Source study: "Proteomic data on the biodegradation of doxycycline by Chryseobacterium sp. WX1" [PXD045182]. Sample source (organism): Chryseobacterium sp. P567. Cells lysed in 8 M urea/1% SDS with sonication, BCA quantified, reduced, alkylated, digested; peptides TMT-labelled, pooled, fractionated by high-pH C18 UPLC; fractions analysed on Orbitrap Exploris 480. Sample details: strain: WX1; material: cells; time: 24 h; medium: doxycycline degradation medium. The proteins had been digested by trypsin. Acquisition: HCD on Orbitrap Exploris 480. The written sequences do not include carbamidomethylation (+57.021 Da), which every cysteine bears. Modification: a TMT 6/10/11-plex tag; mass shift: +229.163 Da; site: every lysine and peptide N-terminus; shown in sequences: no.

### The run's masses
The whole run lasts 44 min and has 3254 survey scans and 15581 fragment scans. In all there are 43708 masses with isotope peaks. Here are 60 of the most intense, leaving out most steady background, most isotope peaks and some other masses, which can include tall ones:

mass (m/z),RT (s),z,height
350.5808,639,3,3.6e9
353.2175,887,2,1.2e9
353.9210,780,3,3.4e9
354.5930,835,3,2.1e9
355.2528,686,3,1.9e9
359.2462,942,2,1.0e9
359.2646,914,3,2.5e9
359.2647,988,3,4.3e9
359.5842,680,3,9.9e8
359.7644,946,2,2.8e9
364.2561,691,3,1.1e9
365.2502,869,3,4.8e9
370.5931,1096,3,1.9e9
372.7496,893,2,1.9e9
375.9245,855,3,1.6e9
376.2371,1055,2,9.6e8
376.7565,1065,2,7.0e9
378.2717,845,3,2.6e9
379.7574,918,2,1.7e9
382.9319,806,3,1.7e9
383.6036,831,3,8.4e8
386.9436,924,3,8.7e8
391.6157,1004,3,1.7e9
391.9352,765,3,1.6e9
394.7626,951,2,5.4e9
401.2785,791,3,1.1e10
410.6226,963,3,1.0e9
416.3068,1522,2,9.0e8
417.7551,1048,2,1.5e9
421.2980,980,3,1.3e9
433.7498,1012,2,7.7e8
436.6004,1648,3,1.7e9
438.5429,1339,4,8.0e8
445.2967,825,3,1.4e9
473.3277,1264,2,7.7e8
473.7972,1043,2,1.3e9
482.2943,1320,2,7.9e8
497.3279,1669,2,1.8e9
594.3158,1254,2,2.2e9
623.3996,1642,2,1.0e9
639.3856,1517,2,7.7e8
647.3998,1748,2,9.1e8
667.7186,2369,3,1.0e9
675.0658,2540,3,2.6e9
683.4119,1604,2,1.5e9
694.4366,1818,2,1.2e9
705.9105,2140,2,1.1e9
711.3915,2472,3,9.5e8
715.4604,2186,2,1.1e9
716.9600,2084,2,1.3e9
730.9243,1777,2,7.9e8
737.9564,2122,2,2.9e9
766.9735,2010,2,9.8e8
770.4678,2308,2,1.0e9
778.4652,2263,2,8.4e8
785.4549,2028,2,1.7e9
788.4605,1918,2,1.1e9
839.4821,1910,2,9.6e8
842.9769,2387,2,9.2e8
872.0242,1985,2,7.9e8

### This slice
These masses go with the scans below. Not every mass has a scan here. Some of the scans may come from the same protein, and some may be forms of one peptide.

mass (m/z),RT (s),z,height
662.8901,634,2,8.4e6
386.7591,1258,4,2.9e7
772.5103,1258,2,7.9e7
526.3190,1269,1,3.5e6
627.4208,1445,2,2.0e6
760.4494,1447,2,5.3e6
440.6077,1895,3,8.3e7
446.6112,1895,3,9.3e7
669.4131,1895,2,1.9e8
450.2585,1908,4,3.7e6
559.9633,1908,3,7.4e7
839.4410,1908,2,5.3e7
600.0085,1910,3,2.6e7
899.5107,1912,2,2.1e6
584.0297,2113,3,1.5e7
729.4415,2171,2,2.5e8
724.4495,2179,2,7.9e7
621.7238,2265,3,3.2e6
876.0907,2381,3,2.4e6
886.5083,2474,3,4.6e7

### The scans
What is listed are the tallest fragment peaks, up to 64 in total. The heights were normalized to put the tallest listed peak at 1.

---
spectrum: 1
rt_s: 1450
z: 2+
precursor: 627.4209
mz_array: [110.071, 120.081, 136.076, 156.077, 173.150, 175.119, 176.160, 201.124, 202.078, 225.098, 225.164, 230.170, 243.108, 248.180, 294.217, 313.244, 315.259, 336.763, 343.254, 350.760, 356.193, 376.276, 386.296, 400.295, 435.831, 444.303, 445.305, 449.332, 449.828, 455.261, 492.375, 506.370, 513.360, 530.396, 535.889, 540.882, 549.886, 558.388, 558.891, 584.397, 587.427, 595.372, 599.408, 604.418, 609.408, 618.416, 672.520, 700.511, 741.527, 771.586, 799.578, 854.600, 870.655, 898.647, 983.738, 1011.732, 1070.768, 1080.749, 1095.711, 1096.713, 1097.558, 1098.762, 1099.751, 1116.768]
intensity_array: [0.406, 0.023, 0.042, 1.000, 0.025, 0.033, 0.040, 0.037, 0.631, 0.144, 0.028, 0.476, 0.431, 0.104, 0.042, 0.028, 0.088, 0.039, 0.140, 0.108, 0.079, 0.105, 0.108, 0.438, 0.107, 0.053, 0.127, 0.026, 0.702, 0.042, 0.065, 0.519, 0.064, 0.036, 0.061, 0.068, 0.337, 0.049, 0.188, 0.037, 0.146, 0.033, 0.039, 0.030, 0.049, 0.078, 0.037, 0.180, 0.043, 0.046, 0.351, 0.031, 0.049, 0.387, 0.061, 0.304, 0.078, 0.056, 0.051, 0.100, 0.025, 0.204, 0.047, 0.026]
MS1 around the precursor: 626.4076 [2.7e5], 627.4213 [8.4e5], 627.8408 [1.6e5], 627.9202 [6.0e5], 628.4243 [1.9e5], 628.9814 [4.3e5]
Peptide candidates:
1. KIVVLSH, 99%
From: 4Fe-4S dicluster domain-containing protein (EU348_18225, A0A411DRM4, Chryseobacterium indologenes)
Fragment assignments:
y1	156.077
b4(2+)	449.828
b5(2+)	506.370
whole tag	230.170
y2	243.108
immonium H	110.071
b4	898.647
b3	799.578
b6(2+)	549.886
b5	1011.732
b6	1098.762
b2	700.511
b1	587.427
y2-18	225.098
y3	356.193
precursor-18(2+)	618.416
a6	1070.768
b6-18(2+)	540.882
a5	983.738
b6-18	1080.749
a4	870.655
a3	771.586
y4	455.261
a2	672.520
int(LS)	201.124

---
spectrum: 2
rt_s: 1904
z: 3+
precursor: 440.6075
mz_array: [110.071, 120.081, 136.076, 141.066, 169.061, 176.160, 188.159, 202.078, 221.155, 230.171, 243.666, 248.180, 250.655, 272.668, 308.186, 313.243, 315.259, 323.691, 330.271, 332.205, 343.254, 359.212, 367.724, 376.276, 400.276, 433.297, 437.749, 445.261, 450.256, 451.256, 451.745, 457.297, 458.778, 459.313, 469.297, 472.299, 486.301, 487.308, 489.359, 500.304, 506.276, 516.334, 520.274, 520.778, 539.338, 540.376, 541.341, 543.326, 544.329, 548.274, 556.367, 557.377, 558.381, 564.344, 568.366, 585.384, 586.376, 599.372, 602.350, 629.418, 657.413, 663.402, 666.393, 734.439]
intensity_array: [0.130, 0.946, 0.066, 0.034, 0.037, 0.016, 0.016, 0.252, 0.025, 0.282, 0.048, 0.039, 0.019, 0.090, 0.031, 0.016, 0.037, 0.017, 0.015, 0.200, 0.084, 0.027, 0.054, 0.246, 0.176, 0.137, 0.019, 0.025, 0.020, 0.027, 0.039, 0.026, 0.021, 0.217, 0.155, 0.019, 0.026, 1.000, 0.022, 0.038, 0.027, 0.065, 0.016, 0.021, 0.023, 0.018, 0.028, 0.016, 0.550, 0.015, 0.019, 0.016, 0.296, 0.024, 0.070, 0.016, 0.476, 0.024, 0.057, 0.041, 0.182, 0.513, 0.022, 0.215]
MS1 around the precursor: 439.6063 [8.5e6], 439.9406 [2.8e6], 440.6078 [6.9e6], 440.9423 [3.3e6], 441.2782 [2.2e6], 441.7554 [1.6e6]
Peptide candidates:
1. LGSVAFT[-18.0106]GK, 90%
From: 4Fe-4S dicluster domain-containing protein (EU348_18225, A0A411DRM4, Chryseobacterium indologenes)
Fragment assignments:
b3	487.308
immonium F	120.081
y4	663.402
b4	586.376
a4	558.381
whole tag	230.171
y1	376.276
a3	459.313
y5	734.439
y4(2+)	332.205
b5	657.413
b2	400.276
b3-18	469.297
y2	433.297
b1	343.254
b4-18	568.366
y3	516.334
y5(2+)	367.724
a5	629.418
a1	315.259
int(T[-18.0106]G)	141.066
y5-17(2+)	359.212
y4-17(2+)	323.691

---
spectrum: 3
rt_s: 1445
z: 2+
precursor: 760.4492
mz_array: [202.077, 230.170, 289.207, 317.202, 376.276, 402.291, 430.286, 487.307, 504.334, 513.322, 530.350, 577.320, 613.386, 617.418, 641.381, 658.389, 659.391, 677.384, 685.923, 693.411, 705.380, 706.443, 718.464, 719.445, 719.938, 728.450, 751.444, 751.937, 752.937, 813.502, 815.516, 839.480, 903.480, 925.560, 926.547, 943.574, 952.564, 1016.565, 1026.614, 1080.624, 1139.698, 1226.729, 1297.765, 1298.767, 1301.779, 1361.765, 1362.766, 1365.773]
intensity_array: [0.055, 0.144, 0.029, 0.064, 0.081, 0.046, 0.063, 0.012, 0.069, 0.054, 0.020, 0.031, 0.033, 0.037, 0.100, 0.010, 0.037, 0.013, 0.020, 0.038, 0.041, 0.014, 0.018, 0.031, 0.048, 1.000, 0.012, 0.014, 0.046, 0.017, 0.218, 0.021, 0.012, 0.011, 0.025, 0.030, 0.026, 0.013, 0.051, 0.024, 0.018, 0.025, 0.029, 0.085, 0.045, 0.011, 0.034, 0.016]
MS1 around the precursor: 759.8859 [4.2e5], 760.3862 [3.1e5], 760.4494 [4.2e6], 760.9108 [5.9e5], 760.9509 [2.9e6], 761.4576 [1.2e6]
Peptide candidates:
1. SLM[+15.9949]QPTIQK, 99%
From: 4Fe-4S dicluster domain-containing protein (EU348_18225, A0A411DRM4, Chryseobacterium indologenes)
Fragment assignments:
precursor-64(2+)	728.450
y5	815.516
whole tag	230.170
b4-64	641.381
y1	376.276
y2	504.334
b1	317.202
b2	430.286
b3-64	513.322
y7-64	1026.614
a2	402.291
b4	705.380
y3	617.418
b3	577.320
y6	943.574
a1	289.207
b7-64	952.564
y6-17	926.547
b8-64	1080.624
b6-64	839.480
y4	718.464
y8-64	1139.698
precursor-17(2+)	751.937
a4	677.384
b7	1016.565
y2-17	487.307
b6	903.480
precursor-18(2+)	751.444
y6-18	925.560

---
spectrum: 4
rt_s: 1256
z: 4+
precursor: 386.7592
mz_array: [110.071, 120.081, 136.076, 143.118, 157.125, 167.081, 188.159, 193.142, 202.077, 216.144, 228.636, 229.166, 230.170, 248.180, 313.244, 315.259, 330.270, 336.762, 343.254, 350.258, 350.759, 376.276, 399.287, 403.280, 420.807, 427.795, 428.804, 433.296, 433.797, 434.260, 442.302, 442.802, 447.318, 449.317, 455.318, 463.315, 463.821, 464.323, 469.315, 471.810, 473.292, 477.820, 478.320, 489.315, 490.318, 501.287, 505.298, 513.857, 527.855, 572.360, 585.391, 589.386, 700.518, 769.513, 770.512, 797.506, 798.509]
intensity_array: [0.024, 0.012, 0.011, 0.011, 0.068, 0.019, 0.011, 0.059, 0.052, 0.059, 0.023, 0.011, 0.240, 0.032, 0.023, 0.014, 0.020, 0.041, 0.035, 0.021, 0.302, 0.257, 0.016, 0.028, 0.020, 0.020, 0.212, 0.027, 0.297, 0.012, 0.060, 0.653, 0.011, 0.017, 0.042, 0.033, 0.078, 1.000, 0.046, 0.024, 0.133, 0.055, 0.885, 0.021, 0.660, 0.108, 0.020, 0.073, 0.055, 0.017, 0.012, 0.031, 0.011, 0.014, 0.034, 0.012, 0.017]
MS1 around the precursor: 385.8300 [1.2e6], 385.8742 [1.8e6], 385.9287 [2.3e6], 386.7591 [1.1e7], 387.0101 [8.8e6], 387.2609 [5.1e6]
Peptide candidates:
1. LKPSAVNK, 99%
From: 4Fe-4S dicluster domain-containing protein (EU348_18225, A0A411DRM4, Chryseobacterium indologenes)
Fragment assignments:
b5(2+)	478.320
y2	490.318
b4(2+)	442.802
b2(2+)	350.759
b4-18(2+)	433.797
y1	376.276
whole tag	230.170
y2-17	473.292
b6(2+)	527.855
b5-18(2+)	469.315
int(KP)	455.318
b1	343.254
y3	589.386
y3-17	572.360
b3(2+)	399.287
a1	315.259
b2	700.518

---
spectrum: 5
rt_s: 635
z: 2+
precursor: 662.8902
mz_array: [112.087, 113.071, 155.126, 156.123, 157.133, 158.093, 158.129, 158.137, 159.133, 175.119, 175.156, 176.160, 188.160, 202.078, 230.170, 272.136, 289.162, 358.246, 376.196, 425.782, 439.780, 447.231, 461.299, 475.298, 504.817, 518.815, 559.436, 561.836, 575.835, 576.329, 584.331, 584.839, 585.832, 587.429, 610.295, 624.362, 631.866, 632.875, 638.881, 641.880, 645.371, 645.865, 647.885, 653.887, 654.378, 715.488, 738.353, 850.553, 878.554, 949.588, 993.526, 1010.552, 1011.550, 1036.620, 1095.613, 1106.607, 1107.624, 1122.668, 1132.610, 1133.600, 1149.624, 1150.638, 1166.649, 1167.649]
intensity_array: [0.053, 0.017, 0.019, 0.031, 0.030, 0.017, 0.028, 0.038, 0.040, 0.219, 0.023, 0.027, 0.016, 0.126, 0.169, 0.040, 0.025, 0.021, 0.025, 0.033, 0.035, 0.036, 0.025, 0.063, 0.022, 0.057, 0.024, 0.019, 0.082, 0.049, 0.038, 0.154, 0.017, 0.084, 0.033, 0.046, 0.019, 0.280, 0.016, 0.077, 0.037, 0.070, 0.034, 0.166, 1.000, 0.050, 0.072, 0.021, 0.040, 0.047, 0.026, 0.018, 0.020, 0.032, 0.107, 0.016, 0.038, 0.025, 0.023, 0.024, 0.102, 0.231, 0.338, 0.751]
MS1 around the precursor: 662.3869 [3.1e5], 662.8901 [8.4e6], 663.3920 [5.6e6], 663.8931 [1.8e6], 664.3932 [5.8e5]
Peptide candidates:
1. KQYASNR, 99%
From: a variant or close relative of 4Fe-4S dicluster domain-containing protein (EU348_18225, A0A411DRM4, Chryseobacterium indologenes)
Fragment assignments:
precursor-17(2+)	654.378
y1	175.119
whole tag	230.170
precursor-18(2+)	653.887
b1	587.429
b6(2+)	575.835
y6	738.353
b4(2+)	475.298
b5(2+)	518.815
immonium R-17	112.087
b2	715.488
b4	949.588
y2-17	272.136
b3	878.554
y4	447.231
y5	610.295
b5	1036.620
y3	376.196
y2	289.162
a1	559.436
a3	850.553
y1-17	158.093

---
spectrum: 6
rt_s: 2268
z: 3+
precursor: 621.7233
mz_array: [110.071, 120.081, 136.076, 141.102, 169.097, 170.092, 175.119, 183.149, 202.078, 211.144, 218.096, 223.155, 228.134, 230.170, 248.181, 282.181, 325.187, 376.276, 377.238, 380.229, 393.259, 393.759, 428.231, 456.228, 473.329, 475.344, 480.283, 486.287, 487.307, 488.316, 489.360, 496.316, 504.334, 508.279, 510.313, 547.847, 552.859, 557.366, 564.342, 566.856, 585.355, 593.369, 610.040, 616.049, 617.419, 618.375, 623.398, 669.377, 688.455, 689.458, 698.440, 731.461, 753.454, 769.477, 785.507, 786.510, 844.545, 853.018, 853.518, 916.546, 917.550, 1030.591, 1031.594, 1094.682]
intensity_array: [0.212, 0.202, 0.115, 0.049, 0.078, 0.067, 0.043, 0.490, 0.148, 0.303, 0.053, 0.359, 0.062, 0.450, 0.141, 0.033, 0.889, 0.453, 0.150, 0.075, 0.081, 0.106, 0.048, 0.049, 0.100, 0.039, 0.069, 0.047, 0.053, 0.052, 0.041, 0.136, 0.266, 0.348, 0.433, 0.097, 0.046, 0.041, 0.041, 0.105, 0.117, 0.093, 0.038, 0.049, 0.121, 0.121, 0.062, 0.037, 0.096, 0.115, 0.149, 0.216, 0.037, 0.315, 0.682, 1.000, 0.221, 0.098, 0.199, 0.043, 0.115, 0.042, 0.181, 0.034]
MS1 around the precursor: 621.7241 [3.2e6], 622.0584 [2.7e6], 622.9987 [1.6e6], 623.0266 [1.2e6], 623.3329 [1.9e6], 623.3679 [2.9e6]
Peptide candidates:
1. GAQVLAHLINQKL, 99%
From: 4Fe-4S dicluster domain-containing protein (EU348_18225, A0A411DRM4, Chryseobacterium indologenes)
Fragment assignments:
whole tag	230.170
b8(2+)	510.313
b6	769.477
y5	844.545
y4	731.461
immonium H	110.071
b5	698.440
y3	617.419
b4	585.355
b9(2+)	566.856
y7(2+)	547.847
precursor-17(3+)	616.049
b3	486.287
y2	489.360
y7	1094.682

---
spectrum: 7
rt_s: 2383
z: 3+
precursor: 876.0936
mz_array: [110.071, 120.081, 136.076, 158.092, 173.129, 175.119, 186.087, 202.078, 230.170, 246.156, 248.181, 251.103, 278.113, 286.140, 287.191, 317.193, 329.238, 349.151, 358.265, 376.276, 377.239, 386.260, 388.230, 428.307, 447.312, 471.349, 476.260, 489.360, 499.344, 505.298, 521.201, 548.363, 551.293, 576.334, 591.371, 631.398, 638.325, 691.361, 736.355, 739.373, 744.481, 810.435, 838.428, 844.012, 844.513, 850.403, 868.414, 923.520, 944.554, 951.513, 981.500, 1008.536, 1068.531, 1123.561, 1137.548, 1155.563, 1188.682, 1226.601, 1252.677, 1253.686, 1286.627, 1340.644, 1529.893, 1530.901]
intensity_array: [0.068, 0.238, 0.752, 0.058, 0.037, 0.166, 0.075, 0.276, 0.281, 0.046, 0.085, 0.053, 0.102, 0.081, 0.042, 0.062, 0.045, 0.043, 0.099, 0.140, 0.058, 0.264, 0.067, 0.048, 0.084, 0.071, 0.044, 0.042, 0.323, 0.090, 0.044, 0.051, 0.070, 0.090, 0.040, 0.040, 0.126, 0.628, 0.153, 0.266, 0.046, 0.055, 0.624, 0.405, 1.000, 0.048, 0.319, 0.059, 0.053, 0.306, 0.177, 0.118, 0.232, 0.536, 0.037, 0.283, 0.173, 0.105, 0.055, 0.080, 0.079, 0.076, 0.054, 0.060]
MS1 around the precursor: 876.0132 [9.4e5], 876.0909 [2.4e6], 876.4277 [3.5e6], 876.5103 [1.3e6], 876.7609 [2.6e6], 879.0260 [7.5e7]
Peptide candidates:
1. FQADFLGDYNASSLETSYAAAR, 99%
From: 4Fe-4S dicluster domain-containing protein (EU348_18225, A0A411DRM4, Chryseobacterium indologenes)
Fragment assignments:
immonium Y	136.076
b4	691.361
b5	838.428
b8	1123.561
y8	868.414
b6	951.513
y11	1155.563
whole tag	230.170
y7	739.373
immonium F	120.081
y10	1068.531
y9	981.500
y1	175.119
y6	638.325
b7	1008.536
y12	1226.601
int(YN)	278.113
b2	505.298
b3	576.334
int(LGD)	286.140
b9	1286.627
y13	1340.644
int(NA)	186.087
y5	551.293
y4	388.230
y3	317.193
a6	923.520
y1-17	158.092
b1	377.239
a5	810.435
int(SY)	251.103
y8-18	850.403
y2	246.156
int(YNA)	349.151
y11-18	1137.548

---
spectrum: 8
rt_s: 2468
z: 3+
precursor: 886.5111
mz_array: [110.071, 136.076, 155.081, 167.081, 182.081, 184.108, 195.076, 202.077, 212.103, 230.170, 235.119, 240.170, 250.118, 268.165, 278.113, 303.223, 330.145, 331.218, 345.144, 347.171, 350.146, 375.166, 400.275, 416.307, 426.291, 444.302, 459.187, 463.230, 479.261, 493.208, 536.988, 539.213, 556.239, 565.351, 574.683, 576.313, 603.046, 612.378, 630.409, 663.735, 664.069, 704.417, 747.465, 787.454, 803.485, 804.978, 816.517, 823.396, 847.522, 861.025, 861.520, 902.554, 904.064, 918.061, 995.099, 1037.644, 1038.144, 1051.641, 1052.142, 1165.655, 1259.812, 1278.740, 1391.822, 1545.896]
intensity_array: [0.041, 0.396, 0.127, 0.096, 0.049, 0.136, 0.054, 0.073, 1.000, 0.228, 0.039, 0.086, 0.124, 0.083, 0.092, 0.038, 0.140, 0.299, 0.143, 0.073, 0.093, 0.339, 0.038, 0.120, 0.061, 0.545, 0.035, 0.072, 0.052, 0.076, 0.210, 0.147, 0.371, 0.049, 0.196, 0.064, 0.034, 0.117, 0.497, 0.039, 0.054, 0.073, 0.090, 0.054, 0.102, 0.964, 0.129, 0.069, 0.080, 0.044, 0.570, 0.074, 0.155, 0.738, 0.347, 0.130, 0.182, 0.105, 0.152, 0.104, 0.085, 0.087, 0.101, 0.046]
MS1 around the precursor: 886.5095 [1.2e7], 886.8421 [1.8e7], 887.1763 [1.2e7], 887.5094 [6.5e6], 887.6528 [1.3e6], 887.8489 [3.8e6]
Peptide candidates:
1. TIPYVVKPHDIIPGIPNYY, 99%
From: 4Fe-4S dicluster domain-containing protein (EU348_18225, A0A411DRM4, Chryseobacterium indologenes)
Fragment assignments:
int(PN)	212.103
b10(2+)	804.978
b12(2+)	918.061
b11(2+)	861.520
b2	444.302
b7(2+)	630.409
immonium Y	136.076
y4	556.239
b14(2+)	995.099
int(PNY)	375.166
b1	331.218
whole tag	230.170
b15(2+) 13C	1052.142
y4-17	539.213
y2	345.144
int(PN-28)	184.108
int(PYVVK)	816.517
int(PG)	155.081
int(NY-28)	250.118
a2	416.307
b15(2+)	1051.641
b5	803.485
int(PHD)	350.146
int(NY)	278.113
b9(2+)	747.465
b7	1259.812
int(IPG)	268.165
b6	902.554
b4	704.417
int(PHDI)	463.230
y7	823.396
int(PHDII)	576.313
b2-18	426.291
int(HDII)	479.261
y1	182.081
immonium H	110.071
int(PH)	235.119
a1	303.223
y3	459.187

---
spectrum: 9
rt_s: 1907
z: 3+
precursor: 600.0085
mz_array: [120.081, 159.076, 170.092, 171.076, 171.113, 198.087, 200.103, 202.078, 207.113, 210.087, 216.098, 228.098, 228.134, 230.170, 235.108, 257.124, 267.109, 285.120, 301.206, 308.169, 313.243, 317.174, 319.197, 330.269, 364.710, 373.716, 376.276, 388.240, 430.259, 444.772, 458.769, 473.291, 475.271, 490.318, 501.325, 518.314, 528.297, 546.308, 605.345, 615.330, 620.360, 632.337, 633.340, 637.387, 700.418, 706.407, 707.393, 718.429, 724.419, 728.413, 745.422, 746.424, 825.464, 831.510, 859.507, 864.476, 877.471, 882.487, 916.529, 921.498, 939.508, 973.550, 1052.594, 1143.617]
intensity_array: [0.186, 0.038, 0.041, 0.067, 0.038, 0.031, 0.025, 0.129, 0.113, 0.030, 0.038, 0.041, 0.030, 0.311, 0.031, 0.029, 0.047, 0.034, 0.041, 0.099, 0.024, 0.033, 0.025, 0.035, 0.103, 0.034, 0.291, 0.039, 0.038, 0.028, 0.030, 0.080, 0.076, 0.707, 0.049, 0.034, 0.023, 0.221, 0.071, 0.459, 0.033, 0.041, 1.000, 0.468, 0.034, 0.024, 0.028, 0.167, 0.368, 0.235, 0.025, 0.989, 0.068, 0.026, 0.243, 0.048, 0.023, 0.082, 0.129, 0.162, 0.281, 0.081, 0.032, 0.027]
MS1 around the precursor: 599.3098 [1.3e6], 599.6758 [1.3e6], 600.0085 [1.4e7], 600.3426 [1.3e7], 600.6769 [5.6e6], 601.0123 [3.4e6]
Peptide candidates:
1. ASSASLLGGTSFNK, 99%
From: a variant or close relative of 4Fe-4S dicluster domain-containing protein (EU348_18225, A0A411DRM4, Chryseobacterium indologenes)
Fragment assignments:
b5	633.340
b6	746.424
y2	490.318
y3	637.387
b5-18	615.330
y4	724.419
whole tag	230.170
y1	376.276
y7	939.508
b7	859.507
b6-18	728.413
b4	546.308
immonium F	120.081
a6	718.429
y7-18	921.498
b8	916.529
int(SF-28)	207.113
y6	882.487
b9	973.550
y2-17	473.291
b3	475.271
a5	605.345
y5	825.464
y6-18	864.476
b1	301.206
b2	388.240
int(SA)	159.076
int(LG)	171.113
int(GGT)	216.098
a4	518.314
y3-17	620.360
y8	1052.594
int(GGT-18)	198.087
int(SF)	235.108
int(LGG)	228.134
y4-17	707.393
b11-18	1143.617
a7	831.510
y3(2+)	319.197
y4-18	706.407
b4-18	528.297

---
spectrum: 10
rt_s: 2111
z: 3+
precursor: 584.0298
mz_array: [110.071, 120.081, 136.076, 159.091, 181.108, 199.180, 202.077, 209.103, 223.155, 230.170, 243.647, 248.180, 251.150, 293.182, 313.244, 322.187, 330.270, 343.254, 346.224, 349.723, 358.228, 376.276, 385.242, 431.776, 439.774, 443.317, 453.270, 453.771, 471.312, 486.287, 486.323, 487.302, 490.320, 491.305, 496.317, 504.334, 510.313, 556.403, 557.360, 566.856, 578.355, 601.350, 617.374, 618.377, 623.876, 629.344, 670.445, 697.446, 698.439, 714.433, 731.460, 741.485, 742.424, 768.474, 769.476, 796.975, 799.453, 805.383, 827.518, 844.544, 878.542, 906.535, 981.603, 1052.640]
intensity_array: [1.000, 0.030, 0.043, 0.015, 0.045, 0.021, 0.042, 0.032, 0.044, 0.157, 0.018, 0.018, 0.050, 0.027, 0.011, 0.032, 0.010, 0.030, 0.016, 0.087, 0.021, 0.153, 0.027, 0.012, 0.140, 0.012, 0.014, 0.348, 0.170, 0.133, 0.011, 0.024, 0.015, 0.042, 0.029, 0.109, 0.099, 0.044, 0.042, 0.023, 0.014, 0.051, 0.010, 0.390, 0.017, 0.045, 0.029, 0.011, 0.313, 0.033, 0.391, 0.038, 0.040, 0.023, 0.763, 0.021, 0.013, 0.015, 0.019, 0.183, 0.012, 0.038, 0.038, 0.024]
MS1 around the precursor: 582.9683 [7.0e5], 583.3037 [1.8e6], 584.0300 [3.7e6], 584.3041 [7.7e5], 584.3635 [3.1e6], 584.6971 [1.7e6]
Compared with scan 6, the neutral mass is about 113.08 Da lighter. Shared peaks include scan 6's b3, b5, b6, b8(2+) and b9(2+). Shifted by that mass: scan 6's y2 to 376.276 (y1 here), y3 to 504.334 (y2 here), y4 to 618.377 (y3 here), y5 to 731.460 (y4 here), y7 to 981.603 (y6 here).
Peptide candidates:
1. GAQVLAHLINQK, 99%
From: 4Fe-4S dicluster domain-containing protein (EU348_18225, A0A411DRM4, Chryseobacterium indologenes)
Fragment assignments:
immonium H	110.071
b6	769.476
y4	731.460
y3	618.377
b7(2+)	453.771
b5	698.439
y5	844.544
whole tag	230.170
y1	376.276
b3	486.287
y2	504.334
b8(2+)	510.313
y3-17	601.350
int(HL)	251.150
int(AH-28)	181.108
int(HL-28)	223.155
y6(2+)	491.305
b7	906.535
y6	981.603
a6	741.485
y4-17	714.433
int(AH)	209.103
int(LAH)	322.187
a5	670.445
y2-17	487.302
y7	1052.640
b9(2+)	566.856
b2	358.228
y5-17	827.518
b10(2+)	623.876
precursor-17(3+)	578.355
a7	878.542
y2-18	486.323

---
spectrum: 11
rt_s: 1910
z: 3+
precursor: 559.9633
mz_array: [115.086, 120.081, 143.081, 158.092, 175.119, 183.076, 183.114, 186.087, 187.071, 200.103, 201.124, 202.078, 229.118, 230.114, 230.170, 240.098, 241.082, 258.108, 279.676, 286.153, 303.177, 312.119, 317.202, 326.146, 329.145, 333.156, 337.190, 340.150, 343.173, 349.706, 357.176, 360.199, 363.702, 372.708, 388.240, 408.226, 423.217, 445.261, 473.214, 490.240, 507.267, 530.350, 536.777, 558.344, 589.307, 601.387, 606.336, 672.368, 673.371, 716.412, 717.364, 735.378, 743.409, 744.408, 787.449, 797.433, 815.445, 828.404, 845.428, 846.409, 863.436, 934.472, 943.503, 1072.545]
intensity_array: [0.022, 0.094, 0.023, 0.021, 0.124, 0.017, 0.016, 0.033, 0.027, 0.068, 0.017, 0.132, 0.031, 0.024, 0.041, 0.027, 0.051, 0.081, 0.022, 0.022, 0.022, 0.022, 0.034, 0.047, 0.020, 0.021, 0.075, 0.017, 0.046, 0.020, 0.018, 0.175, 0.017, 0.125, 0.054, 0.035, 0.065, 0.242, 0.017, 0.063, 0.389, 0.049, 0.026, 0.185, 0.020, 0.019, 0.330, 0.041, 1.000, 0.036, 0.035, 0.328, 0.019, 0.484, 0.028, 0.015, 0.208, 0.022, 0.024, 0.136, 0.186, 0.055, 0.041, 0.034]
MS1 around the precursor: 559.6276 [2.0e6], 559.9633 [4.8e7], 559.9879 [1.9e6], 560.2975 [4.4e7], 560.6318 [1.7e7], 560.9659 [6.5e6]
Peptide candidates:
1. SAGLDAAQEVFGQR, 99%
From: 4Fe-4S dicluster domain-containing protein (EU348_18225, A0A411DRM4, Chryseobacterium indologenes)
Fragment assignments:
b5	673.371
b6	744.408
y4	507.267
y5	606.336
y6	735.378
b3	445.261
b7	815.445
y7	863.436
b4	558.344
y3	360.199
y7-17	846.409
y1	175.119
immonium F	120.081
int(QE)	258.108
int(AQ)	200.103
y7-18(2+)	423.217
y4-17	490.240
y8	934.472
b2	388.240
a4	530.350
y3-17	343.173
whole tag	230.170
b8	943.503
a6	716.412
y6-18	717.364
b9	1072.545
b1	317.202
int(GQ)	186.087
int(LD)	229.118
a7	787.449
int(DA)	187.071
int(QE-18)	240.098
int(QE-28)	230.114
y7-18	845.428
int(AA)	143.081
y2-17	286.153
int(AA-28)	115.086
y2	303.177
y1-17	158.092
int(FGQ)	333.156
int(AQE)	329.145
y5-17	589.307
int(QEV)	357.176
int(LD-28)	201.124
b7-18	797.433

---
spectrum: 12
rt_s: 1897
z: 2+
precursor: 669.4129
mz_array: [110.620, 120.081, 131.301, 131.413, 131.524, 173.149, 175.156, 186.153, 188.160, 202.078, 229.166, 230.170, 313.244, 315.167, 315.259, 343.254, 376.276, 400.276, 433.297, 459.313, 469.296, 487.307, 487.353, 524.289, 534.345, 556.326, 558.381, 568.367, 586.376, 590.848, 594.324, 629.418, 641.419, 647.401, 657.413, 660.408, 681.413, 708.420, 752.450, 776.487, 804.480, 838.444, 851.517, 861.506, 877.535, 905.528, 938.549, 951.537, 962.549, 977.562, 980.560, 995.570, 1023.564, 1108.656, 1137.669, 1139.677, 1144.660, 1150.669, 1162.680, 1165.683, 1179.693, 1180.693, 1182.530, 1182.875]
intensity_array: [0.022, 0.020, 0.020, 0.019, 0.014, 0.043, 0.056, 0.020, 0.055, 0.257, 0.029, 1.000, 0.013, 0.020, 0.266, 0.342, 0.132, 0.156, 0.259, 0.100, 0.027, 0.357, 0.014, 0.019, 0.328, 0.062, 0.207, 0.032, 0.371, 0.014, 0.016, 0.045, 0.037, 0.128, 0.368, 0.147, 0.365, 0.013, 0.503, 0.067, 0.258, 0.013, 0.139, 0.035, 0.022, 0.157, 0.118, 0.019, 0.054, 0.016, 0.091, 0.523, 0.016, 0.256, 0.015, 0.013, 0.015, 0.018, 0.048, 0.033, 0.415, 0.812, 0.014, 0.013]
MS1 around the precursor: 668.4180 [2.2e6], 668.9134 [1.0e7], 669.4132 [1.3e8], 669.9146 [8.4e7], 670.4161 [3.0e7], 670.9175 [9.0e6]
Relative to scan 2, the neutral mass is about 18.01 Da heavier. Shared peaks include that scan's b1, b2, b3, b4, b5, y1 and y2. Shifted by that mass: scan 2's y3 to 534.345, y4 to 681.413, y5 to 752.450.
Peptide candidates:
1. LGSVAFTGK, 99%
From: 4Fe-4S dicluster domain-containing protein (EU348_18225, A0A411DRM4, Chryseobacterium indologenes)
Fragment assignments:
whole tag	230.170
y8	995.570
y5	752.450
b4	586.376
b5	657.413
y4	681.413
b3	487.307
b1	343.254
y3	534.345
a1	315.259
y2	433.297
b6	804.480
a4	558.381
b7	905.528
b2	400.276
precursor-18(2+)	660.408
y6	851.517
y1	376.276
y7	938.549
a3	459.313
a6	776.487
b8	962.549
a5	629.418
b4-18	568.367
b3-18	469.296
a7	877.535
int(GSVA)	315.167
immonium F	120.081
y8-18	977.562

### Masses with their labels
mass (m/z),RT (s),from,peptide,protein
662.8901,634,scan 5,KQYASNR,a variant or close relative of 4Fe-4S dicluster domain-containing protein (A0A411DRM4)
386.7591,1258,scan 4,LKPSAVNK,4Fe-4S dicluster domain-containing protein (A0A411DRM4)
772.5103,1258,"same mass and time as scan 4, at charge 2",LKPSAVNK,4Fe-4S dicluster domain-containing protein (A0A411DRM4)
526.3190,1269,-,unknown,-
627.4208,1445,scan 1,KIVVLSH,4Fe-4S dicluster domain-containing protein (A0A411DRM4)
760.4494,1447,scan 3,SLM[+15.9949]QPTIQK,4Fe-4S dicluster domain-containing protein (A0A411DRM4)
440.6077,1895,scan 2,LGSVAFT[-18.0106]GK,4Fe-4S dicluster domain-containing protein (A0A411DRM4)
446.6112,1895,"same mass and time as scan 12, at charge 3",LGSVAFTGK,4Fe-4S dicluster domain-containing protein (A0A411DRM4)
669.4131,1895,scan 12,LGSVAFTGK,4Fe-4S dicluster domain-containing protein (A0A411DRM4)
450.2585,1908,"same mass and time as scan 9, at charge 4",ASSASLLGGTSFNK,a variant or close relative of 4Fe-4S dicluster domain-containing protein (A0A411DRM4)
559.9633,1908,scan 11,SAGLDAAQEVFGQR,4Fe-4S dicluster domain-containing protein (A0A411DRM4)
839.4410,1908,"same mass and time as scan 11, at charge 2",SAGLDAAQEVFGQR,4Fe-4S dicluster domain-containing protein (A0A411DRM4)
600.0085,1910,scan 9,ASSASLLGGTSFNK,a variant or close relative of 4Fe-4S dicluster domain-containing protein (A0A411DRM4)
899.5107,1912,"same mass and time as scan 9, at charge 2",ASSASLLGGTSFNK,a variant or close relative of 4Fe-4S dicluster domain-containing protein (A0A411DRM4)
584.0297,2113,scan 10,GAQVLAHLINQK,4Fe-4S dicluster domain-containing protein (A0A411DRM4)
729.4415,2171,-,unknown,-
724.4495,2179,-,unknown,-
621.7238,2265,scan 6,GAQVLAHLINQKL,4Fe-4S dicluster domain-containing protein (A0A411DRM4)
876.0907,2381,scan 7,FQADFLGDYNASSLETSYAAAR,4Fe-4S dicluster domain-containing protein (A0A411DRM4)
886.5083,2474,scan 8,TIPYVVKPHDIIPGIPNYY,4Fe-4S dicluster domain-containing protein (A0A411DRM4)

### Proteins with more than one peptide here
- Scans 1, 2, 3, 4, 5, 6, 7, 8, 9, 10, 11 and 12: 11 peptides of 4Fe-4S dicluster domain-containing protein (EU348_18225, A0A411DRM4, Chryseobacterium indologenes) or of its close relatives.